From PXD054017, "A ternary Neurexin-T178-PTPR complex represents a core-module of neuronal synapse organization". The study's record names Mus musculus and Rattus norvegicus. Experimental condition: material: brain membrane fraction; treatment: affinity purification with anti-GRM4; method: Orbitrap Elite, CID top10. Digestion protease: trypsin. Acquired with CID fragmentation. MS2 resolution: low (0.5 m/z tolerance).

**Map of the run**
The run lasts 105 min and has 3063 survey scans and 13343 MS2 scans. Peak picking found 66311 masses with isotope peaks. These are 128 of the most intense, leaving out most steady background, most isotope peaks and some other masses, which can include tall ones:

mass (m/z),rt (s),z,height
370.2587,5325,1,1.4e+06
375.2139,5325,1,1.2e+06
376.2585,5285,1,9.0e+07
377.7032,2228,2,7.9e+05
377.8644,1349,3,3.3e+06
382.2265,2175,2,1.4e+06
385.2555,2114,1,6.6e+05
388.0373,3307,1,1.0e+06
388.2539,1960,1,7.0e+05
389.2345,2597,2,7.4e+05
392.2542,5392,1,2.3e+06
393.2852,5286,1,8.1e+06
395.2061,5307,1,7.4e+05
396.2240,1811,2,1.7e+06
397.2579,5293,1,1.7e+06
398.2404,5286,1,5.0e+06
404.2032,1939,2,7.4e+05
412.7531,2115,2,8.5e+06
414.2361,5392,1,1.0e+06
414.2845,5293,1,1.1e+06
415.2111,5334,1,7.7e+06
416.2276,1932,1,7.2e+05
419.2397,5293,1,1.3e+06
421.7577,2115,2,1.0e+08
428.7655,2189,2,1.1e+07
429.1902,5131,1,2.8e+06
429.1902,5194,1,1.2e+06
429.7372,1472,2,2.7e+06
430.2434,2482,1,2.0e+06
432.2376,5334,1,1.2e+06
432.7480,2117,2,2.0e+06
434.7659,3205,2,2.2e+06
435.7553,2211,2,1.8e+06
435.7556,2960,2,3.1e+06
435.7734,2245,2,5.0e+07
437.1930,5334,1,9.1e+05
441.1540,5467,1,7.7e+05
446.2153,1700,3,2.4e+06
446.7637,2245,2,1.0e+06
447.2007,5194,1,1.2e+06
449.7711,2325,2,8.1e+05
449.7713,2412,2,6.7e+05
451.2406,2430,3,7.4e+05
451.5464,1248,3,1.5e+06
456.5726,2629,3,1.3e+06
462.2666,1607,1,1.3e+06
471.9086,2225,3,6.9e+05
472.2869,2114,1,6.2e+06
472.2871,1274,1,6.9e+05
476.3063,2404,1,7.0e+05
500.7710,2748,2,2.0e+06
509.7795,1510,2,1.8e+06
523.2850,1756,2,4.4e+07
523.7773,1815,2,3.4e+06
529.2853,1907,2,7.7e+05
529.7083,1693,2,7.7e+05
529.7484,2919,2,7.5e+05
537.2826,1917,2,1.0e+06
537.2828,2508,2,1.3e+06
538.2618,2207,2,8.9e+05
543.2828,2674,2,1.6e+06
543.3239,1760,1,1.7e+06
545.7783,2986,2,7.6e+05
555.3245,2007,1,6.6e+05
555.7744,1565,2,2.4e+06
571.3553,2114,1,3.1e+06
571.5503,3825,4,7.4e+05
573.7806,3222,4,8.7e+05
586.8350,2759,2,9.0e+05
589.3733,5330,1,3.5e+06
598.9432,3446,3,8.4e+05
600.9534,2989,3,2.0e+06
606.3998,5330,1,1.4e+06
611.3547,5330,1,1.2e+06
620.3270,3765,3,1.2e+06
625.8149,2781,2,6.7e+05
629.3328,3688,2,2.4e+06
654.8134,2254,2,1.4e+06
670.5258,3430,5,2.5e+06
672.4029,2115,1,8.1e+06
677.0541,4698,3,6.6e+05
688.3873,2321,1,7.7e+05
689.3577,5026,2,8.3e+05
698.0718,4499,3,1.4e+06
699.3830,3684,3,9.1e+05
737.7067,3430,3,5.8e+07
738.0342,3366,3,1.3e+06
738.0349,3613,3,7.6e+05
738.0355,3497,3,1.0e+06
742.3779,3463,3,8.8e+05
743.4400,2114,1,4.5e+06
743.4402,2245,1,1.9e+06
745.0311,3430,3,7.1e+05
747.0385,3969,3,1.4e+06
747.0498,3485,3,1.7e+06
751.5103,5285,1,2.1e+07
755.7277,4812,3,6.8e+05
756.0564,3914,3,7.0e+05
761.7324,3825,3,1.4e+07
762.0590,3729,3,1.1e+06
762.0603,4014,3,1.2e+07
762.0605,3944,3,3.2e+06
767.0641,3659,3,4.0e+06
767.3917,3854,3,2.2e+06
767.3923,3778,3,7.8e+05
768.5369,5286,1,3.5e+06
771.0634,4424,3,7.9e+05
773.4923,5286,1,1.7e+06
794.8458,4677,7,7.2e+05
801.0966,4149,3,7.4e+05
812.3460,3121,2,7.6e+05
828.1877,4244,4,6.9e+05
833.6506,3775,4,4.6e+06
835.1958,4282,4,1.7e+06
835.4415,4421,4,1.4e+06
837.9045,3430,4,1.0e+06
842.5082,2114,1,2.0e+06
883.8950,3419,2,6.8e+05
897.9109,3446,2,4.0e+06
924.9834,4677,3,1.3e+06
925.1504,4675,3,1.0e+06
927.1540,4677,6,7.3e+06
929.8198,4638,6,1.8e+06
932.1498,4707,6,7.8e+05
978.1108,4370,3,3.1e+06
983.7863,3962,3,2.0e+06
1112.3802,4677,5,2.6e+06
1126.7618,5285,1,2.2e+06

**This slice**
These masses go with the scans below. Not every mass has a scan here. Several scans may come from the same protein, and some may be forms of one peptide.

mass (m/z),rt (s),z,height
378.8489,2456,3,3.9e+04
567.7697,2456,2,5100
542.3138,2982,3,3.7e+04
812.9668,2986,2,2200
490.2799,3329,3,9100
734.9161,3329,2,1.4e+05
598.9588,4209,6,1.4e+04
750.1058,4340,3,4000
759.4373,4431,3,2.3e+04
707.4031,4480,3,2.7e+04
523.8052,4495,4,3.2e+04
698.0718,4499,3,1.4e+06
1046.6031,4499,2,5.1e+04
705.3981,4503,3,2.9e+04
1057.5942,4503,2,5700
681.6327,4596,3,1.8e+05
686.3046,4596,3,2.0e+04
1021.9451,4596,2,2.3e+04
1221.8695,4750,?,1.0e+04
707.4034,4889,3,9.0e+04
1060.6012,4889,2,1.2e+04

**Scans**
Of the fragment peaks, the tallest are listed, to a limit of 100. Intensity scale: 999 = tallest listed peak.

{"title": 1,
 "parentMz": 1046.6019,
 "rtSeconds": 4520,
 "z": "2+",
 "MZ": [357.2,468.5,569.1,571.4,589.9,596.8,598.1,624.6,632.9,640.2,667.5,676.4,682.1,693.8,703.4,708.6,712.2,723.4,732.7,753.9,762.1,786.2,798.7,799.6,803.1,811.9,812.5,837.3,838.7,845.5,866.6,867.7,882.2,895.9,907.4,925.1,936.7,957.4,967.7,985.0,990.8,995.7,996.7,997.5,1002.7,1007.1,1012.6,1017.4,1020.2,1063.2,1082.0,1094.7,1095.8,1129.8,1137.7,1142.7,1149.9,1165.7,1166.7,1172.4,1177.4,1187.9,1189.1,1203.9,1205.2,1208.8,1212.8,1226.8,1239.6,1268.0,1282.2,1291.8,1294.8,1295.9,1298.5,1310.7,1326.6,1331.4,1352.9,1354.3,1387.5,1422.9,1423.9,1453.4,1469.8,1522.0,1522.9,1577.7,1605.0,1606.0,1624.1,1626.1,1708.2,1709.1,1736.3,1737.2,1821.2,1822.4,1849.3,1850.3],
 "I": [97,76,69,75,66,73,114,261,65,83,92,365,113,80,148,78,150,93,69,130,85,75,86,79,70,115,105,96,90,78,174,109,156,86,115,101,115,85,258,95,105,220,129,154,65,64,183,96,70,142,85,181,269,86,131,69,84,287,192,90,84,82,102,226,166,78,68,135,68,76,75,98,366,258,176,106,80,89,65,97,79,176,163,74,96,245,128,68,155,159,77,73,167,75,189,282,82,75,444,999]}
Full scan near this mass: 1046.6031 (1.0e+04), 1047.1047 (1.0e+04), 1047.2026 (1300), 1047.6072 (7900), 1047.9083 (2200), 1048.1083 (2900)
Matches:
  SAPVLRLEEVAEGAVTILPK	0.99
Protein: Metabotropic glutamate receptor 4 (Grm4, P31423, Rattus norvegicus)
What each peak is: 357.2 = y3, 468.5 = b5, 571.4 = y5, 624.6 = b6, 676.4 = b13^2, 712.2 = b14^2, 798.7 = y8, 838.7 = a8, 866.6 = b8, 867.7 = b8 isotope, 967.7 = a9 or y18^2, 995.7 = b9, 996.7 = b9 isotope, 1094.7 = b10, 1165.7 = b11, 1166.7 = b11 isotope, 1208.8 = y12-H2O, 1226.8 = y12, 1294.8 = b12, 1295.9 = b12 isotope, 1422.9 = b14, 1423.9 = b14 isotope, 1522.0 = b15, 1522.9 = b15 isotope, 1605.0 = b16-H2O, 1849.3 = b18

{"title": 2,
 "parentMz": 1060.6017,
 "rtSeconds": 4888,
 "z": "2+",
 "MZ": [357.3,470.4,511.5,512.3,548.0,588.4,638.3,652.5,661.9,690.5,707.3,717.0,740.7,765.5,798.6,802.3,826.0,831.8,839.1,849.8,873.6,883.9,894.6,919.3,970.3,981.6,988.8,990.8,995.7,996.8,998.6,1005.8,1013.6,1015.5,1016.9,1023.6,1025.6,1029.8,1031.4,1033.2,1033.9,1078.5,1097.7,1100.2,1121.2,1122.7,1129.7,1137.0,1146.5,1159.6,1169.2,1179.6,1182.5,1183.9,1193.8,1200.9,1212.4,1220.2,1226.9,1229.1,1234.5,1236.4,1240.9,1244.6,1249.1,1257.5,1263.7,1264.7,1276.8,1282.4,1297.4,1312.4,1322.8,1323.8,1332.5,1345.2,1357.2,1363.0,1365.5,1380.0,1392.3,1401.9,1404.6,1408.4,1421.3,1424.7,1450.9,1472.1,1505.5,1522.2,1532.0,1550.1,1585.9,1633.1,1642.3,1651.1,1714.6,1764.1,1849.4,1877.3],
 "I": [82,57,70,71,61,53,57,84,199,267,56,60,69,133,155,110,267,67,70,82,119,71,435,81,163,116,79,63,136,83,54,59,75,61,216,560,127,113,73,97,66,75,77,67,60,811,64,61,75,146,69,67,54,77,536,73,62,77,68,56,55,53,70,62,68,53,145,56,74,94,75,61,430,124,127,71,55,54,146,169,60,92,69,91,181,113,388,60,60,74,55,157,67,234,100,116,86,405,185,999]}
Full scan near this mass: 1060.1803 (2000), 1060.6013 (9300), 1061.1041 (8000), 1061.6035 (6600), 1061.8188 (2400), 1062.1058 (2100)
Matches:
  (+27.99)-SAPVLRLEEVAEGAVTILPK	0.20
  S(+27.99)APVLRLEEVAEGAVTILPK	0.20
Protein: Metabotropic glutamate receptor 4 (Grm4, P31423, Rattus norvegicus), if the peptide is right
What each peak is for the leading candidate: 357.3 = y3, 470.4 = y4, 652.5 = b6, 661.9 = b12^2, 690.5 = b13^2, 765.5 = b7, 798.6 = y8, 894.6 = b8, 919.3 = y17^2, 981.6 = y10-NH3, 995.7 = a9, 998.6 = y10, 1023.6 = b9, 1097.7 = y11, 1122.7 = b10, 1193.8 = b11, 1226.9 = y12, 1322.8 = b12, 1323.8 = b12 isotope, 1450.9 = b14, 1532.0 = b15-H2O, 1651.1 = b16, 1764.1 = b17, 1877.3 = b18

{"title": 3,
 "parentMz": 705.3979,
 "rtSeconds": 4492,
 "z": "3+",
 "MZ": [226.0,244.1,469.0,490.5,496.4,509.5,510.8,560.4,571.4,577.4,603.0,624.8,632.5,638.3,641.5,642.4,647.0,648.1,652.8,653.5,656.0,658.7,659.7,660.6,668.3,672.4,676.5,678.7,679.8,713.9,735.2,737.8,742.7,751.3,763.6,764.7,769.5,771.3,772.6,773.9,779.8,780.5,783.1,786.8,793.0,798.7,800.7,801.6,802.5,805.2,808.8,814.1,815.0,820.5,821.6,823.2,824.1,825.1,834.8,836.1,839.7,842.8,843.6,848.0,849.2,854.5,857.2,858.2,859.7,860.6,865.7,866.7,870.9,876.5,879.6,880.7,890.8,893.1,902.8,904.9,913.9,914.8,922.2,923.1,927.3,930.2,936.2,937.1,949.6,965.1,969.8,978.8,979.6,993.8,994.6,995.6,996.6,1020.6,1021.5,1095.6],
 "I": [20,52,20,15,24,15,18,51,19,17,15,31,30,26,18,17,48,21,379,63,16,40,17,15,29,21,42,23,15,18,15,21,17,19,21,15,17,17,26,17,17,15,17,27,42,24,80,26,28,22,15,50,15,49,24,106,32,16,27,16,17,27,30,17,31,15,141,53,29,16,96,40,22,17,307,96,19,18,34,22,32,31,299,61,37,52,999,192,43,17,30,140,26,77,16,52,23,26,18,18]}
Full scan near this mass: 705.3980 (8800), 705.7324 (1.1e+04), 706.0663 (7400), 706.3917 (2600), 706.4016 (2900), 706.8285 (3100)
Matches:
  SAPVLRLEEVAEGAVTILPK with a sodium ion in place of a proton (+21.982 Da); the site is not settled	0.90
Protein: Metabotropic glutamate receptor 4 (Grm4, P31423, Rattus norvegicus)
What each peak is: 244.1 = y2, 560.4 = y11^2, 652.8 = y18^3, 823.2 = b16^2, 879.6 = b17^2, 930.2 = y17^2, 936.2 = b18^2, 949.6 = y9, 978.8 = y18^2, 995.6 = b9, 996.6 = b9 isotope, 1020.6 = y10, 1021.5 = y10 isotope

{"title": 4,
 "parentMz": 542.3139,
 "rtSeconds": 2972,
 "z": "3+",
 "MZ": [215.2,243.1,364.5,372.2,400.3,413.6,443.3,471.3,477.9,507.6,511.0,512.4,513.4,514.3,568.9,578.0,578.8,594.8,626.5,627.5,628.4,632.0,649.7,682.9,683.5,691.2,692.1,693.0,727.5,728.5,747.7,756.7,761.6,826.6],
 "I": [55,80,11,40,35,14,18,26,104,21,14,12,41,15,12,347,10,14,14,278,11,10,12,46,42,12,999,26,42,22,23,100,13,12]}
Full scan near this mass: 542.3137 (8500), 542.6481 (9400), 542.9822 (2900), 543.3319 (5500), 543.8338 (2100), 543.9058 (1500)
Matches:
  LEEVAEGAVTILPKR	0.99
Protein: Metabotropic glutamate receptor 4 (Grm4, P31423, Rattus norvegicus)
What each peak is: 215.2 = a2, 243.1 = b2, 372.2 = b3, 400.3 = y3, 471.3 = b4, 477.9 = y9^2, 513.4 = y4, 514.3 = y4 isotope, 578.0 = y11^2, 627.5 = y12^2, 692.1 = y13^2, 727.5 = y6, 756.7 = y14^2, 826.6 = y7

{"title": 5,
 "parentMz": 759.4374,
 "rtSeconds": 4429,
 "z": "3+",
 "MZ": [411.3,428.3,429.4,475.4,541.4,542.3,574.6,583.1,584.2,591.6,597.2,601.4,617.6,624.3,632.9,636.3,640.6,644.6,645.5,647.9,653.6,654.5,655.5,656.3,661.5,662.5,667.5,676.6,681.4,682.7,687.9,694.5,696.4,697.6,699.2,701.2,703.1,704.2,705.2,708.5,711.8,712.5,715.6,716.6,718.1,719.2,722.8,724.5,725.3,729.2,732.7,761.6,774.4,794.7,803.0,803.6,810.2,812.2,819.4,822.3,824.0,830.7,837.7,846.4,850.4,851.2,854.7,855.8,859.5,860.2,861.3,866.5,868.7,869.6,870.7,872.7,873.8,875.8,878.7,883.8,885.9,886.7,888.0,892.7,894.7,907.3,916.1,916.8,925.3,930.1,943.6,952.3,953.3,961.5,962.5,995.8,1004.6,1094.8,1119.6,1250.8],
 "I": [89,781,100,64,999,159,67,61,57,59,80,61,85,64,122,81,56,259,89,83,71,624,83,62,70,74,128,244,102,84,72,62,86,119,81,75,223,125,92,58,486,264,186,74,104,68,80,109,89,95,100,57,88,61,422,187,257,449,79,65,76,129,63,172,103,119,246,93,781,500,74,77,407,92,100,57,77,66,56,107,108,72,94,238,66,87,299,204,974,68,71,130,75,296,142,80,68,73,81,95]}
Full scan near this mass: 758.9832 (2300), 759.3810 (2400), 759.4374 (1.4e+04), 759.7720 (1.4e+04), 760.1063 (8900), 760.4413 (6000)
Relative to scan 1, the neutral mass is about 184.10 Da heavier. Recurring here: scan 1's b8, b13^2 and b14^2. Moved by the same mass: that scan's y3 to 541.4 (y4 here).
Matches:
  SAPVLRLEEVAEGAVTILPK(+27.99)R	0.90
Protein: Metabotropic glutamate receptor 4 (Grm4, P31423, Rattus norvegicus)
What each peak is: 411.3 = y3-NH3, 428.3 = y3, 429.4 = y3 isotope, 541.4 = y4, 542.3 = y4 isotope, 647.9 = b12^2, 654.5 = y5, 655.5 = y5 isotope, 667.5 = b13-H2O^2, 676.6 = b13^2, 703.1 = b14-H2O^2, 711.8 = b14^2, 803.0 = b16-H2O^2, 812.2 = b16^2, 854.7 = y7, 855.8 = y7 isotope, 859.5 = b17-H2O^2, 866.5 = b8, 868.7 = b17^2, 925.3 = b18^2

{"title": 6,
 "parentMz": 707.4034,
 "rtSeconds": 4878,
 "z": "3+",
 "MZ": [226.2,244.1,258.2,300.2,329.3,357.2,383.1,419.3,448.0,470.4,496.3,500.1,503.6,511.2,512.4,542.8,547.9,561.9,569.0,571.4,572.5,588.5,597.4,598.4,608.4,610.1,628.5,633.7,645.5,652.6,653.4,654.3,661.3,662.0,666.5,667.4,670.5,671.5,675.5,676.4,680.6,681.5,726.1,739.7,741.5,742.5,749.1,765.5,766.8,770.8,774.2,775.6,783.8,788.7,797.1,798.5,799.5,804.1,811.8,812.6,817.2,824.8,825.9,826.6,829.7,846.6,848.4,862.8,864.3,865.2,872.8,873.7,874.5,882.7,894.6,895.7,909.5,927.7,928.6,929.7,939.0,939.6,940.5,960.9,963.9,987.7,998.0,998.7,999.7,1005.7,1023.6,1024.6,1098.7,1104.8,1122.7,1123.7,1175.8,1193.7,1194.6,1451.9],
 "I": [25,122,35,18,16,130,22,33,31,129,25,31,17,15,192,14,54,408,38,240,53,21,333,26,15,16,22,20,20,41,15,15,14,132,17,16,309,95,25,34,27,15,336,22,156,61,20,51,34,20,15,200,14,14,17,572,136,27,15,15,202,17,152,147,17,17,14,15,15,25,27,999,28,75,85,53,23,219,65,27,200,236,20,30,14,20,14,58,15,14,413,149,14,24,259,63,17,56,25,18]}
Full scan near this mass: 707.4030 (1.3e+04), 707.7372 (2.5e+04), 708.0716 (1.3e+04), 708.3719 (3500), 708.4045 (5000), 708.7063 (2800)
Compared with scan 1, the neutral mass is about 28.00 Da heavier. Shared peaks include that scan's y3, y5 and y8. Shifted by that mass: that scan's b5 to 496.3, b8 to 894.6, b9 to 1023.6, b10 to 1122.7, b11 to 1193.7.
Matches:
  (+27.99)-SAPVLRLEEVAEGAVTILPK	0.55
  S(+27.99)APVLRLEEVAEGAVTILPK	0.30
Protein: Metabotropic glutamate receptor 4 (Grm4, P31423, Rattus norvegicus), if the peptide is right
What each peak is for the leading candidate: 226.2 = y2-H2O, 244.1 = y2, 357.2 = y3, 383.1 = b4, 470.4 = y4, 496.3 = b5, 500.1 = y10^2, 512.4 = b9^2, 561.9 = b10^2, 571.4 = y5, 572.5 = y5 isotope, 597.4 = b11^2, 662.0 = b12^2, 670.5 = y6, 671.5 = y6 isotope, 726.1 = b14^2, 741.5 = y7, 742.5 = y7 isotope, 765.5 = b7, 775.6 = b15^2, 798.5 = y8, 799.5 = y8 isotope, 804.1 = y15-H2O^2, 817.2 = b16-H2O^2, 825.9 = b16^2, 873.7 = b17-H2O^2, 882.7 = b17^2, 894.6 = b8, 895.7 = b8 isotope, 909.5 = y9-H2O, 927.7 = y9, 928.6 = y9 isotope, 939.0 = b18^2, 987.7 = b19^2, 998.7 = y10, 999.7 = y10 isotope, 1023.6 = b9, 1024.6 = b9 isotope, 1122.7 = b10, 1123.7 = b10 isotope, 1193.7 = b11, 1194.6 = b11 isotope

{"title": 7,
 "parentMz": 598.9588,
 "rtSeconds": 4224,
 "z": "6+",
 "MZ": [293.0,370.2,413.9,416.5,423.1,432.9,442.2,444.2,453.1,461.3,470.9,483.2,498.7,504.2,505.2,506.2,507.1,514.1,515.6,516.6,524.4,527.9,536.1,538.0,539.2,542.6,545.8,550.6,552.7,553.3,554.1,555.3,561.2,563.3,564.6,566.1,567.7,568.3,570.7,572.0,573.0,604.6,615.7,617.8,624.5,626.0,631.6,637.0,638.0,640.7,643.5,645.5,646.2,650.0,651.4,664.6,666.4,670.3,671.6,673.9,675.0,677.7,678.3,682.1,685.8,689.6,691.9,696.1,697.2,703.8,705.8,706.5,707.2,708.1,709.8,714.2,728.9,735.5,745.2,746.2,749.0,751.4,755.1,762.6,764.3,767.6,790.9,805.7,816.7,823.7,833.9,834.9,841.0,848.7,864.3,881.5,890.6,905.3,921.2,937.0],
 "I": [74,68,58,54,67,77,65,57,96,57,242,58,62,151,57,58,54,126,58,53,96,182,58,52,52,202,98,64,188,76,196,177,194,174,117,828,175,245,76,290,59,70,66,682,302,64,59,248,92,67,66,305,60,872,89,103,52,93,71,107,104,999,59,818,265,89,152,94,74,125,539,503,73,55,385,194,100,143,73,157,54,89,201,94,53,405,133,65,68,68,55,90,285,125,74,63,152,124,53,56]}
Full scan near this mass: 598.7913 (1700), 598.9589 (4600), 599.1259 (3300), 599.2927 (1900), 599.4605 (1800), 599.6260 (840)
Matches:
  IGQDSAYEQEGKVQFVIDAVYAM(+15.99)GHALHAMHR as its M+1 isotope	0.95
Protein: Metabotropic glutamate receptor 4 (Grm4, P31423, Rattus norvegicus)
What each peak is: 514.1 = y4, 624.5 = y11^2, 651.4 = y5, 705.8 = y12^2, 735.5 = b7, 764.3 = y6, 767.6 = b14^2, 841.0 = b15^2, 864.3 = b8, 890.6 = b16^2, 905.3 = y16^2

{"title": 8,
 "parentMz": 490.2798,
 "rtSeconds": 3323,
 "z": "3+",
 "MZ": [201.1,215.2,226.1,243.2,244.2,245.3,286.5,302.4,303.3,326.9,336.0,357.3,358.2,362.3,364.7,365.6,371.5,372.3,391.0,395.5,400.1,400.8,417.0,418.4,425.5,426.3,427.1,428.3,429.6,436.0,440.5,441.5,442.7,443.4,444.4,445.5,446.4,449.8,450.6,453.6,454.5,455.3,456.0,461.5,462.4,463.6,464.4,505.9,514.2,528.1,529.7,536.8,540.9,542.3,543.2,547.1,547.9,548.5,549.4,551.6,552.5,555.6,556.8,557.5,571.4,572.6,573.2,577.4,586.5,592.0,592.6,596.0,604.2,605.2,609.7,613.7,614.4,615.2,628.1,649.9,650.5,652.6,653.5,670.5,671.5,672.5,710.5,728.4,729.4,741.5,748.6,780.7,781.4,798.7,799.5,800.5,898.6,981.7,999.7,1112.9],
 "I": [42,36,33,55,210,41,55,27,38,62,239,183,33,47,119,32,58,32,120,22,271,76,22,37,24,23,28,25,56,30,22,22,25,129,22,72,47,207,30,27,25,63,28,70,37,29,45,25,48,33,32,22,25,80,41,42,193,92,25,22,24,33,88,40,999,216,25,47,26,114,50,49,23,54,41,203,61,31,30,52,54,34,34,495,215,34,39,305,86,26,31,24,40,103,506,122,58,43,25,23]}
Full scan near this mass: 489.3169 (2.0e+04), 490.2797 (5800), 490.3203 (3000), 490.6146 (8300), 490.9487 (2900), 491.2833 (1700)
Compared with scan 4, this peptide measures about 156.10 Da lighter. Recurring here: scan 4's b2. Shifted by that mass, divided by the ion's charge: scan 4's y3 to 244.2 (y2 here), y4 to 357.3 (y3 here), y6 to 571.4 (y5 here), y7 to 670.5 (y6 here), y9^2 to 400.1 (y8^2 here).
Matches:
  LEEVAEGAVTILPK	0.99
Protein: Metabotropic glutamate receptor 4 (Grm4, P31423, Rattus norvegicus)
What each peak is: 215.2 = a2, 243.2 = b2, 244.2 = y2, 336.0 = y6^2, 357.3 = y3, 358.2 = y3 isotope, 364.7 = b7^2, 391.0 = y8-H2O^2, 400.1 = y8^2, 443.4 = a4, 449.8 = b9^2, 542.3 = b5, 547.9 = b11-H2O^2, 556.8 = b11^2, 571.4 = y5, 572.6 = y5 isotope, 613.7 = b12^2, 670.5 = y6, 728.4 = b7, 729.4 = b7 isotope, 741.5 = y7, 798.7 = y8, 799.5 = b8, 800.5 = b8 isotope, 898.6 = b9, 999.7 = b10

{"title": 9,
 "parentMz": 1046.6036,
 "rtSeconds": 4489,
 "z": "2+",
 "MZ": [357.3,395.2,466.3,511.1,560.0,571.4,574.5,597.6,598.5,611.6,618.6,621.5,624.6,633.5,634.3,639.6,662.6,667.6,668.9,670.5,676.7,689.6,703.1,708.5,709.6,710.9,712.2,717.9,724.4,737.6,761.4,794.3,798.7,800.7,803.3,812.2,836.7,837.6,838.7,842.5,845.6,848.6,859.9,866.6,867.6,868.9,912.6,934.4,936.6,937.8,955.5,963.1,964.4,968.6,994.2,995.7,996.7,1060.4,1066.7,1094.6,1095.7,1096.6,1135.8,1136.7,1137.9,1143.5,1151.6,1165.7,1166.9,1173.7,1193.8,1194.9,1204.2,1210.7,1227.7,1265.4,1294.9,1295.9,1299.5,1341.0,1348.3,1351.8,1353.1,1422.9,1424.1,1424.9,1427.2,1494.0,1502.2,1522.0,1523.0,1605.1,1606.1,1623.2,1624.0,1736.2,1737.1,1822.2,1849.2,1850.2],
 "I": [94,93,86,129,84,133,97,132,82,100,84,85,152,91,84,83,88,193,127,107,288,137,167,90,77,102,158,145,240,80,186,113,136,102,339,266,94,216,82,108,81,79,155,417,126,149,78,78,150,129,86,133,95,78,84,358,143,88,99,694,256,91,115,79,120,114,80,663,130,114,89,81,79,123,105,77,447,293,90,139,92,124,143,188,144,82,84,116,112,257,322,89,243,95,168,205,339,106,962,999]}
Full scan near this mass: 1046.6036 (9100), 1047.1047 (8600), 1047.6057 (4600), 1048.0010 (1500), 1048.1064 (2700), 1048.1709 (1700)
The same precursor as scan 1. Recurring here: that scan's b11, b12, b14, b15, b18, y3, y5 and y8.
Matches:
  SAPVLRLEEVAEGAVTILPK	0.99
Protein: Metabotropic glutamate receptor 4 (Grm4, P31423, Rattus norvegicus)
What each peak is: 357.3 = y3, 571.4 = y5, 624.6 = b6, 670.5 = y6, 737.6 = b7, 798.7 = y8, 848.6 = b8-H2O, 866.6 = b8, 867.6 = b8 isotope, 995.7 = b9, 996.7 = b9 isotope, 1066.7 = a10, 1094.6 = b10, 1095.7 = b10 isotope, 1165.7 = b11, 1294.9 = b12, 1295.9 = b12 isotope, 1351.8 = b13, 1422.9 = b14, 1424.1 = b14 isotope, 1494.0 = a15, 1522.0 = b15, 1736.2 = b17, 1849.2 = b18, 1850.2 = b18 isotope

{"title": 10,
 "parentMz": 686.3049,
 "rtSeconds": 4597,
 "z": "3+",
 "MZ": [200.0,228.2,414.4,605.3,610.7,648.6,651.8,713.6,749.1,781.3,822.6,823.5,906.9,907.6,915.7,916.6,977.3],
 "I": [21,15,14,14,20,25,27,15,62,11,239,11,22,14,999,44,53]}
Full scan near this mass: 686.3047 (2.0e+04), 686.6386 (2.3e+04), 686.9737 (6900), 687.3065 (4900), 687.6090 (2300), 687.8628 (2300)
Matches:
  NIWFAEFWEDNFHC(+71.04)K	0.35
Protein: Metabotropic glutamate receptor 4 (Grm4, P31423, Rattus norvegicus), if the peptide is right
What each peak is: 200.0 = a2, 228.2 = b2, 605.3 = y4, 610.7 = y13^3, 749.1 = y11^2, 822.6 = y12^2, 915.7 = y13^2

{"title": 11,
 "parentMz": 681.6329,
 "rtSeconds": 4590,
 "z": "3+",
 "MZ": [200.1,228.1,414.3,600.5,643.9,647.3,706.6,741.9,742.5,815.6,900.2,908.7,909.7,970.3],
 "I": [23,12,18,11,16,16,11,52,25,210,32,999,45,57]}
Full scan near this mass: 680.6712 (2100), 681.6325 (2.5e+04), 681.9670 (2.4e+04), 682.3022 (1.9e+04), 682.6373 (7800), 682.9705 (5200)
Matches:
  NIWFAEFWEDNFHC(+57.02)K	0.90
Protein: Metabotropic glutamate receptor 4 (Grm4, P31423, Rattus norvegicus)
What each peak is: 200.1 = a2, 228.1 = b2, 414.3 = b3, 741.9 = y11^2, 815.6 = y12^2, 908.7 = y13^2

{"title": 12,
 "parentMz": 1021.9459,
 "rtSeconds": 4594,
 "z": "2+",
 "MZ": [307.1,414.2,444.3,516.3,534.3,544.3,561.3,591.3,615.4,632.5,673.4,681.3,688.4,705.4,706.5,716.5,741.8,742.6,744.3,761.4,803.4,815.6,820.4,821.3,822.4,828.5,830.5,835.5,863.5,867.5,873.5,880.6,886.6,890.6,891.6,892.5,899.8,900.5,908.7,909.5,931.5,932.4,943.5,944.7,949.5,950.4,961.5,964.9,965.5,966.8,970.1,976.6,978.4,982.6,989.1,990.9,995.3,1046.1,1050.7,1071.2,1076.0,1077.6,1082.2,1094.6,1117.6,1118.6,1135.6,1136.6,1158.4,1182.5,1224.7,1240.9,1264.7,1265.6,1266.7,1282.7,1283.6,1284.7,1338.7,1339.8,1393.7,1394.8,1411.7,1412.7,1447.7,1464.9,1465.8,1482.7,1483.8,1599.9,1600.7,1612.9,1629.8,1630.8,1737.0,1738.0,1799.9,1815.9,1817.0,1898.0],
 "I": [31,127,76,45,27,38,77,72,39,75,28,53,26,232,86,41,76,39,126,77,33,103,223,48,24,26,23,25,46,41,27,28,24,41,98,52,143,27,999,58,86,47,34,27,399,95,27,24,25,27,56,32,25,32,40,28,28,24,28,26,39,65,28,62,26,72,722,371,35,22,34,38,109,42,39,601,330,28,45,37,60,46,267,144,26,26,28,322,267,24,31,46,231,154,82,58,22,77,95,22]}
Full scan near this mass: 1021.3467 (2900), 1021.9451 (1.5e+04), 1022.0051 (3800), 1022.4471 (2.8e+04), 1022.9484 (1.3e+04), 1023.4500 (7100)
Matches:
  NIWFAEFWEDNFHC(+57.02)K	0.99
Protein: Metabotropic glutamate receptor 4 (Grm4, P31423, Rattus norvegicus)
What each peak is: 307.1 = y2, 414.2 = b3, 444.3 = y3, 544.3 = b4-NH3, 561.3 = b4, 591.3 = y4, 615.4 = b5-NH3, 632.5 = b5, 688.4 = y5-NH3, 705.4 = y5, 706.5 = y5 isotope, 761.4 = b6, 803.4 = y6-NH3, 815.6 = y12^2, 820.4 = y6, 821.3 = y6 isotope, 890.6 = b7-H2O, 891.6 = b7-NH3, 892.5 = b7-NH3 isotope, 899.8 = y13-H2O^2, 908.7 = y13^2 or b7, 931.5 = y7-H2O, 949.5 = y7, 950.4 = y7 isotope, 1077.6 = b8-NH3, 1094.6 = b8, 1117.6 = y8-H2O, 1118.6 = y8-NH3, 1135.6 = y8, 1136.6 = y8 isotope, 1264.7 = y9-H2O, 1282.7 = y9, 1283.6 = y9 isotope, 1338.7 = b10, 1339.8 = b10 isotope, 1393.7 = y10-H2O, 1394.8 = y10-H2O isotope, 1411.7 = y10, 1412.7 = y10 isotope, 1482.7 = y11, 1483.8 = y11 isotope, 1599.9 = b12, 1629.8 = y12, 1630.8 = y12 isotope, 1737.0 = b13, 1738.0 = b13 isotope, 1815.9 = y13, 1817.0 = y13 isotope

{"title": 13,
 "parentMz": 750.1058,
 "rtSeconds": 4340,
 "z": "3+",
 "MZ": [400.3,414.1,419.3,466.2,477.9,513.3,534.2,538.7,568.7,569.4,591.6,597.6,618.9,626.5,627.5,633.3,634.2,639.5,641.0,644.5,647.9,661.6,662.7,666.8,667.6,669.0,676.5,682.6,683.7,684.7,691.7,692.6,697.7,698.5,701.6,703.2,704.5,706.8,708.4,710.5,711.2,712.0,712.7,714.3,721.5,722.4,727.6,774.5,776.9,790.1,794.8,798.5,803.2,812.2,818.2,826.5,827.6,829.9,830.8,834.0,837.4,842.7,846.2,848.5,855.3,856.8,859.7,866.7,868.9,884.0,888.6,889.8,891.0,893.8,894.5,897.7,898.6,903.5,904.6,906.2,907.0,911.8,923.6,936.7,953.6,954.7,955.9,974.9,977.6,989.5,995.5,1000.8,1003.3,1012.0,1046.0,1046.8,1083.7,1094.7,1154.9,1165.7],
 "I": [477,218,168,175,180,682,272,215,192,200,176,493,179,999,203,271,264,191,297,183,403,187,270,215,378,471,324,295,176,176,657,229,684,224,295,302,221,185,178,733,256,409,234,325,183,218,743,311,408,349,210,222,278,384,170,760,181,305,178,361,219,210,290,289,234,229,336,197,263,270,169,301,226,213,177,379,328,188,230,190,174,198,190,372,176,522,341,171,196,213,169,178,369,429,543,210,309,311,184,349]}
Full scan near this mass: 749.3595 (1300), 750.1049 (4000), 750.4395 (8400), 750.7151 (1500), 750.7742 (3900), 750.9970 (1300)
Compared with scan 5, this peptide measures about 27.99 Da lighter. Recurring here: scan 5's b8, b12^2, b13^2, b14^2 and b16^2. Moved by the same mass: that scan's y3 to 400.3, y4 to 513.3, y5 to 626.5, y7 to 826.5.
Matches:
  SAPVLRLEEVAEGAVTILPKR	0.99
Protein: Metabotropic glutamate receptor 4 (Grm4, P31423, Rattus norvegicus)
What each peak is: 400.3 = y3, 513.3 = y4, 626.5 = y5, 647.9 = b12^2, 676.5 = b13^2, 697.7 = y19^3, 712.0 = b14^2, 727.6 = y6, 812.2 = b16^2, 826.5 = y7, 827.6 = y7 isotope, 866.7 = b8, 897.7 = y8, 954.7 = y9, 955.9 = y9 isotope, 977.6 = b9-H2O, 1046.0 = y19^2, 1083.7 = y10, 1094.7 = b10, 1165.7 = b11

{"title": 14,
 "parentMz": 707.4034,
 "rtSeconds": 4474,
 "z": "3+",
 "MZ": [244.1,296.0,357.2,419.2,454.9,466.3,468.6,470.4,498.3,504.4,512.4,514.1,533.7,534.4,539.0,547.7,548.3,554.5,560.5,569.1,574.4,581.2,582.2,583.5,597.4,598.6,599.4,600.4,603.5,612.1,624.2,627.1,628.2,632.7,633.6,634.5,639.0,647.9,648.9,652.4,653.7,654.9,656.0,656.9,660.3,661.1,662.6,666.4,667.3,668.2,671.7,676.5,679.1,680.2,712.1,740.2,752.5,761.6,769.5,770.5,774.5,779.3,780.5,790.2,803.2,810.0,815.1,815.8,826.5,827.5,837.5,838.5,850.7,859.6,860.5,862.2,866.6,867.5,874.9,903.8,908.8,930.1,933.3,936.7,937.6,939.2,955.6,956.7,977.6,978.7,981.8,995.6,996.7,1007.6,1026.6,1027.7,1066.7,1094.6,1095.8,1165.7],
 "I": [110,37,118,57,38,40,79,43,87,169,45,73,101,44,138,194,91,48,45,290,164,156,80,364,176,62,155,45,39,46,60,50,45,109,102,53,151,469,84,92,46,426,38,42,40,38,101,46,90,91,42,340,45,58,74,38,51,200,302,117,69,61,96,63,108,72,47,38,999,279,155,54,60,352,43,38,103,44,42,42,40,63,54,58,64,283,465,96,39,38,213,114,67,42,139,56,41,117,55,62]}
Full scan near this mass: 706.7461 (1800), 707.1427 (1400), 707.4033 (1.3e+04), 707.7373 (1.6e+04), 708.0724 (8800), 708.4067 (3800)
Relative to scan 9, the neutral mass is about 28.00 Da heavier. Shared peaks include that scan's b8, b9, b10, b11 and y3. Moved by the same mass: scan 9's y5 to 599.4, y8 to 826.5.
Matches:
  SAPVLRLEEVAEGAVT(+27.99)ILPK	0.90
Protein: Metabotropic glutamate receptor 4 (Grm4, P31423, Rattus norvegicus)
What each peak is: 244.1 = y2, 357.2 = y3, 470.4 = y4, 498.3 = b9^2, 539.0 = b10-H2O^2, 547.7 = b10^2, 574.4 = b11-H2O^2, 583.5 = b11^2, 599.4 = y5, 600.4 = y5 isotope, 639.0 = b12-H2O^2, 647.9 = b12^2, 654.9 = y18^3, 676.5 = b13^2, 761.6 = b15^2, 769.5 = y7, 770.5 = y7 isotope, 826.5 = y8, 827.5 = y8 isotope, 866.6 = b8, 867.5 = b8 isotope, 939.2 = b18^2, 955.6 = y9, 956.7 = y9 isotope, 977.6 = b9-H2O, 981.8 = y18^2, 995.6 = b9, 996.7 = b9 isotope, 1026.6 = y10, 1027.7 = y10 isotope, 1094.6 = b10, 1095.8 = b10 isotope, 1165.7 = b11

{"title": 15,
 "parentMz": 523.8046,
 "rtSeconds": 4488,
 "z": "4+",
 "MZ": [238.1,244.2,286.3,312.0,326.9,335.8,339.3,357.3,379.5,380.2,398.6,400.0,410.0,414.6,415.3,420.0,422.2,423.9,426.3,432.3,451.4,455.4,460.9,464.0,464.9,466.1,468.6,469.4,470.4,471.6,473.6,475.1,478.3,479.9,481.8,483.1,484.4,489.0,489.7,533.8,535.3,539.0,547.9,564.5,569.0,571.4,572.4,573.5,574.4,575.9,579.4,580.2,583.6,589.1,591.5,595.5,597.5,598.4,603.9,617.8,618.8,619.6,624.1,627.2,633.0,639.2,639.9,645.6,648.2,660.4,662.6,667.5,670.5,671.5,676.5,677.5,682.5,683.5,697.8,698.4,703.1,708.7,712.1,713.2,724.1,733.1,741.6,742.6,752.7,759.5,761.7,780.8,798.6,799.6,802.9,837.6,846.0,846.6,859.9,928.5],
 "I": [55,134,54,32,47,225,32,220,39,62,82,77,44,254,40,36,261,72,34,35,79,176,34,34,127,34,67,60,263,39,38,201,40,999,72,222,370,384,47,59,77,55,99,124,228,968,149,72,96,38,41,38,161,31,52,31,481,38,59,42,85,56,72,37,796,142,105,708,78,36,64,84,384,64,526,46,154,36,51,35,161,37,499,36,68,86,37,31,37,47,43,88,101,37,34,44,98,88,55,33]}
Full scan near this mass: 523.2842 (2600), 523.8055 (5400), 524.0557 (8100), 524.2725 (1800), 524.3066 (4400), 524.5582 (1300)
The same neutral mass as scan 1, in a different charge state. Recurring here: scan 1's b13^2, b14^2, y3, y5 and y8.
Matches:
  SAPVLRLEEVAEGAVTILPK	0.99
Protein: Metabotropic glutamate receptor 4 (Grm4, P31423, Rattus norvegicus)
What each peak is: 238.1 = b3-H2O, 244.2 = y2, 335.8 = y6^2, 339.3 = y3-H2O, 357.3 = y3, 470.4 = y4, 547.9 = b10^2, 571.4 = y5, 572.4 = y5 isotope, 583.6 = b11^2, 645.6 = y18^3, 667.5 = b13-H2O^2, 670.5 = y6, 671.5 = y6 isotope, 676.5 = b13^2, 703.1 = b14-H2O^2, 712.1 = b14^2, 741.6 = y7, 798.6 = y8, 799.6 = y8 isotope

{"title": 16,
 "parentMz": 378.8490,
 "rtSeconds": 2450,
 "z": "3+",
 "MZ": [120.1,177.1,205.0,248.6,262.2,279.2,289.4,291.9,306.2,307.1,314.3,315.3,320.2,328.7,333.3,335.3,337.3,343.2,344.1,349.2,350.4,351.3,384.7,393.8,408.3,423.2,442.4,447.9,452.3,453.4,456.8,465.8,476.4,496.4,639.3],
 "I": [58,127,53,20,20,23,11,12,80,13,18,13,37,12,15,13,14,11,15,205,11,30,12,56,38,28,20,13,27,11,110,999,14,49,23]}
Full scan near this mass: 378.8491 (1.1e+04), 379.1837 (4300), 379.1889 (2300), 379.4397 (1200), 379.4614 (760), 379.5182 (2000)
Matches:
  GFDRYFSSR	0.99
Protein: Metabotropic glutamate receptor 4 (Grm4, P31423, Rattus norvegicus)
What each peak is: 120.1 = imm. F, 177.1 = a2, 205.0 = b2, 248.6 = y4^2, 262.2 = y2, 349.2 = y3, 393.8 = b6^2, 408.3 = y6^2, 456.8 = y7-H2O^2, 465.8 = y7^2, 496.4 = y4, 639.3 = b5

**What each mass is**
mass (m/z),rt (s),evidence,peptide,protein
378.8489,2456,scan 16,GFDRYFSSR,Grm4
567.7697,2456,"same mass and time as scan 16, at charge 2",GFDRYFSSR,Grm4
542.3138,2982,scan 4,LEEVAEGAVTILPKR,Grm4
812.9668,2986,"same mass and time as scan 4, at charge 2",LEEVAEGAVTILPKR,Grm4
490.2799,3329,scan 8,LEEVAEGAVTILPK,Grm4
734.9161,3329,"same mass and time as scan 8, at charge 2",LEEVAEGAVTILPK,Grm4
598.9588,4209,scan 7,IGQDSAYEQEGKVQFVIDAVYAM(+15.99)GHALHAMHR as its M+1 isotope,Grm4
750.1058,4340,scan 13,SAPVLRLEEVAEGAVTILPKR,Grm4
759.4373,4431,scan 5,SAPVLRLEEVAEGAVTILPK(+27.99)R,Grm4
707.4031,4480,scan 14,SAPVLRLEEVAEGAVT(+27.99)ILPK,Grm4
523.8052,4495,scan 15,SAPVLRLEEVAEGAVTILPK,Grm4
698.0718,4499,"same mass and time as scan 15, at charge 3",SAPVLRLEEVAEGAVTILPK,Grm4
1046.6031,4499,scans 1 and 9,SAPVLRLEEVAEGAVTILPK,Grm4
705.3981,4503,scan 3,"SAPVLRLEEVAEGAVTILPK plus a sodium ion in place of a proton (+21.982 Da), site not determined",Grm4
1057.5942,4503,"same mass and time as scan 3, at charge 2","SAPVLRLEEVAEGAVTILPK, carrying a sodium ion in place of a proton (+21.982 Da) at an undetermined site",Grm4
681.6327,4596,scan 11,NIWFAEFWEDNFHC(+57.02)K,Grm4
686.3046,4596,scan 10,NIWFAEFWEDNFHC(+71.04)K (only a guess),"Grm4, if the peptide is right"
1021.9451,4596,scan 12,NIWFAEFWEDNFHC(+57.02)K,Grm4
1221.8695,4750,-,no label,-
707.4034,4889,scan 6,(+27.99)-SAPVLRLEEVAEGAVTILPK (uncertain),"Grm4, if the peptide is right"
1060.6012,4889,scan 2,(+27.99)-SAPVLRLEEVAEGAVTILPK (only a guess),"Grm4, if the peptide is right"

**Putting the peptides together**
- Scans 1, 3, 4, 5, 7, 8, 9, 11, 12, 13, 14, 15 and 16: 7 peptides of Metabotropic glutamate receptor 4 (Grm4, P31423, Rattus norvegicus). These scans cover residues 318-338, 343-351, 359-373 and 394-425 of its 912 residues. Scans 2, 6 and 10 may belong here too.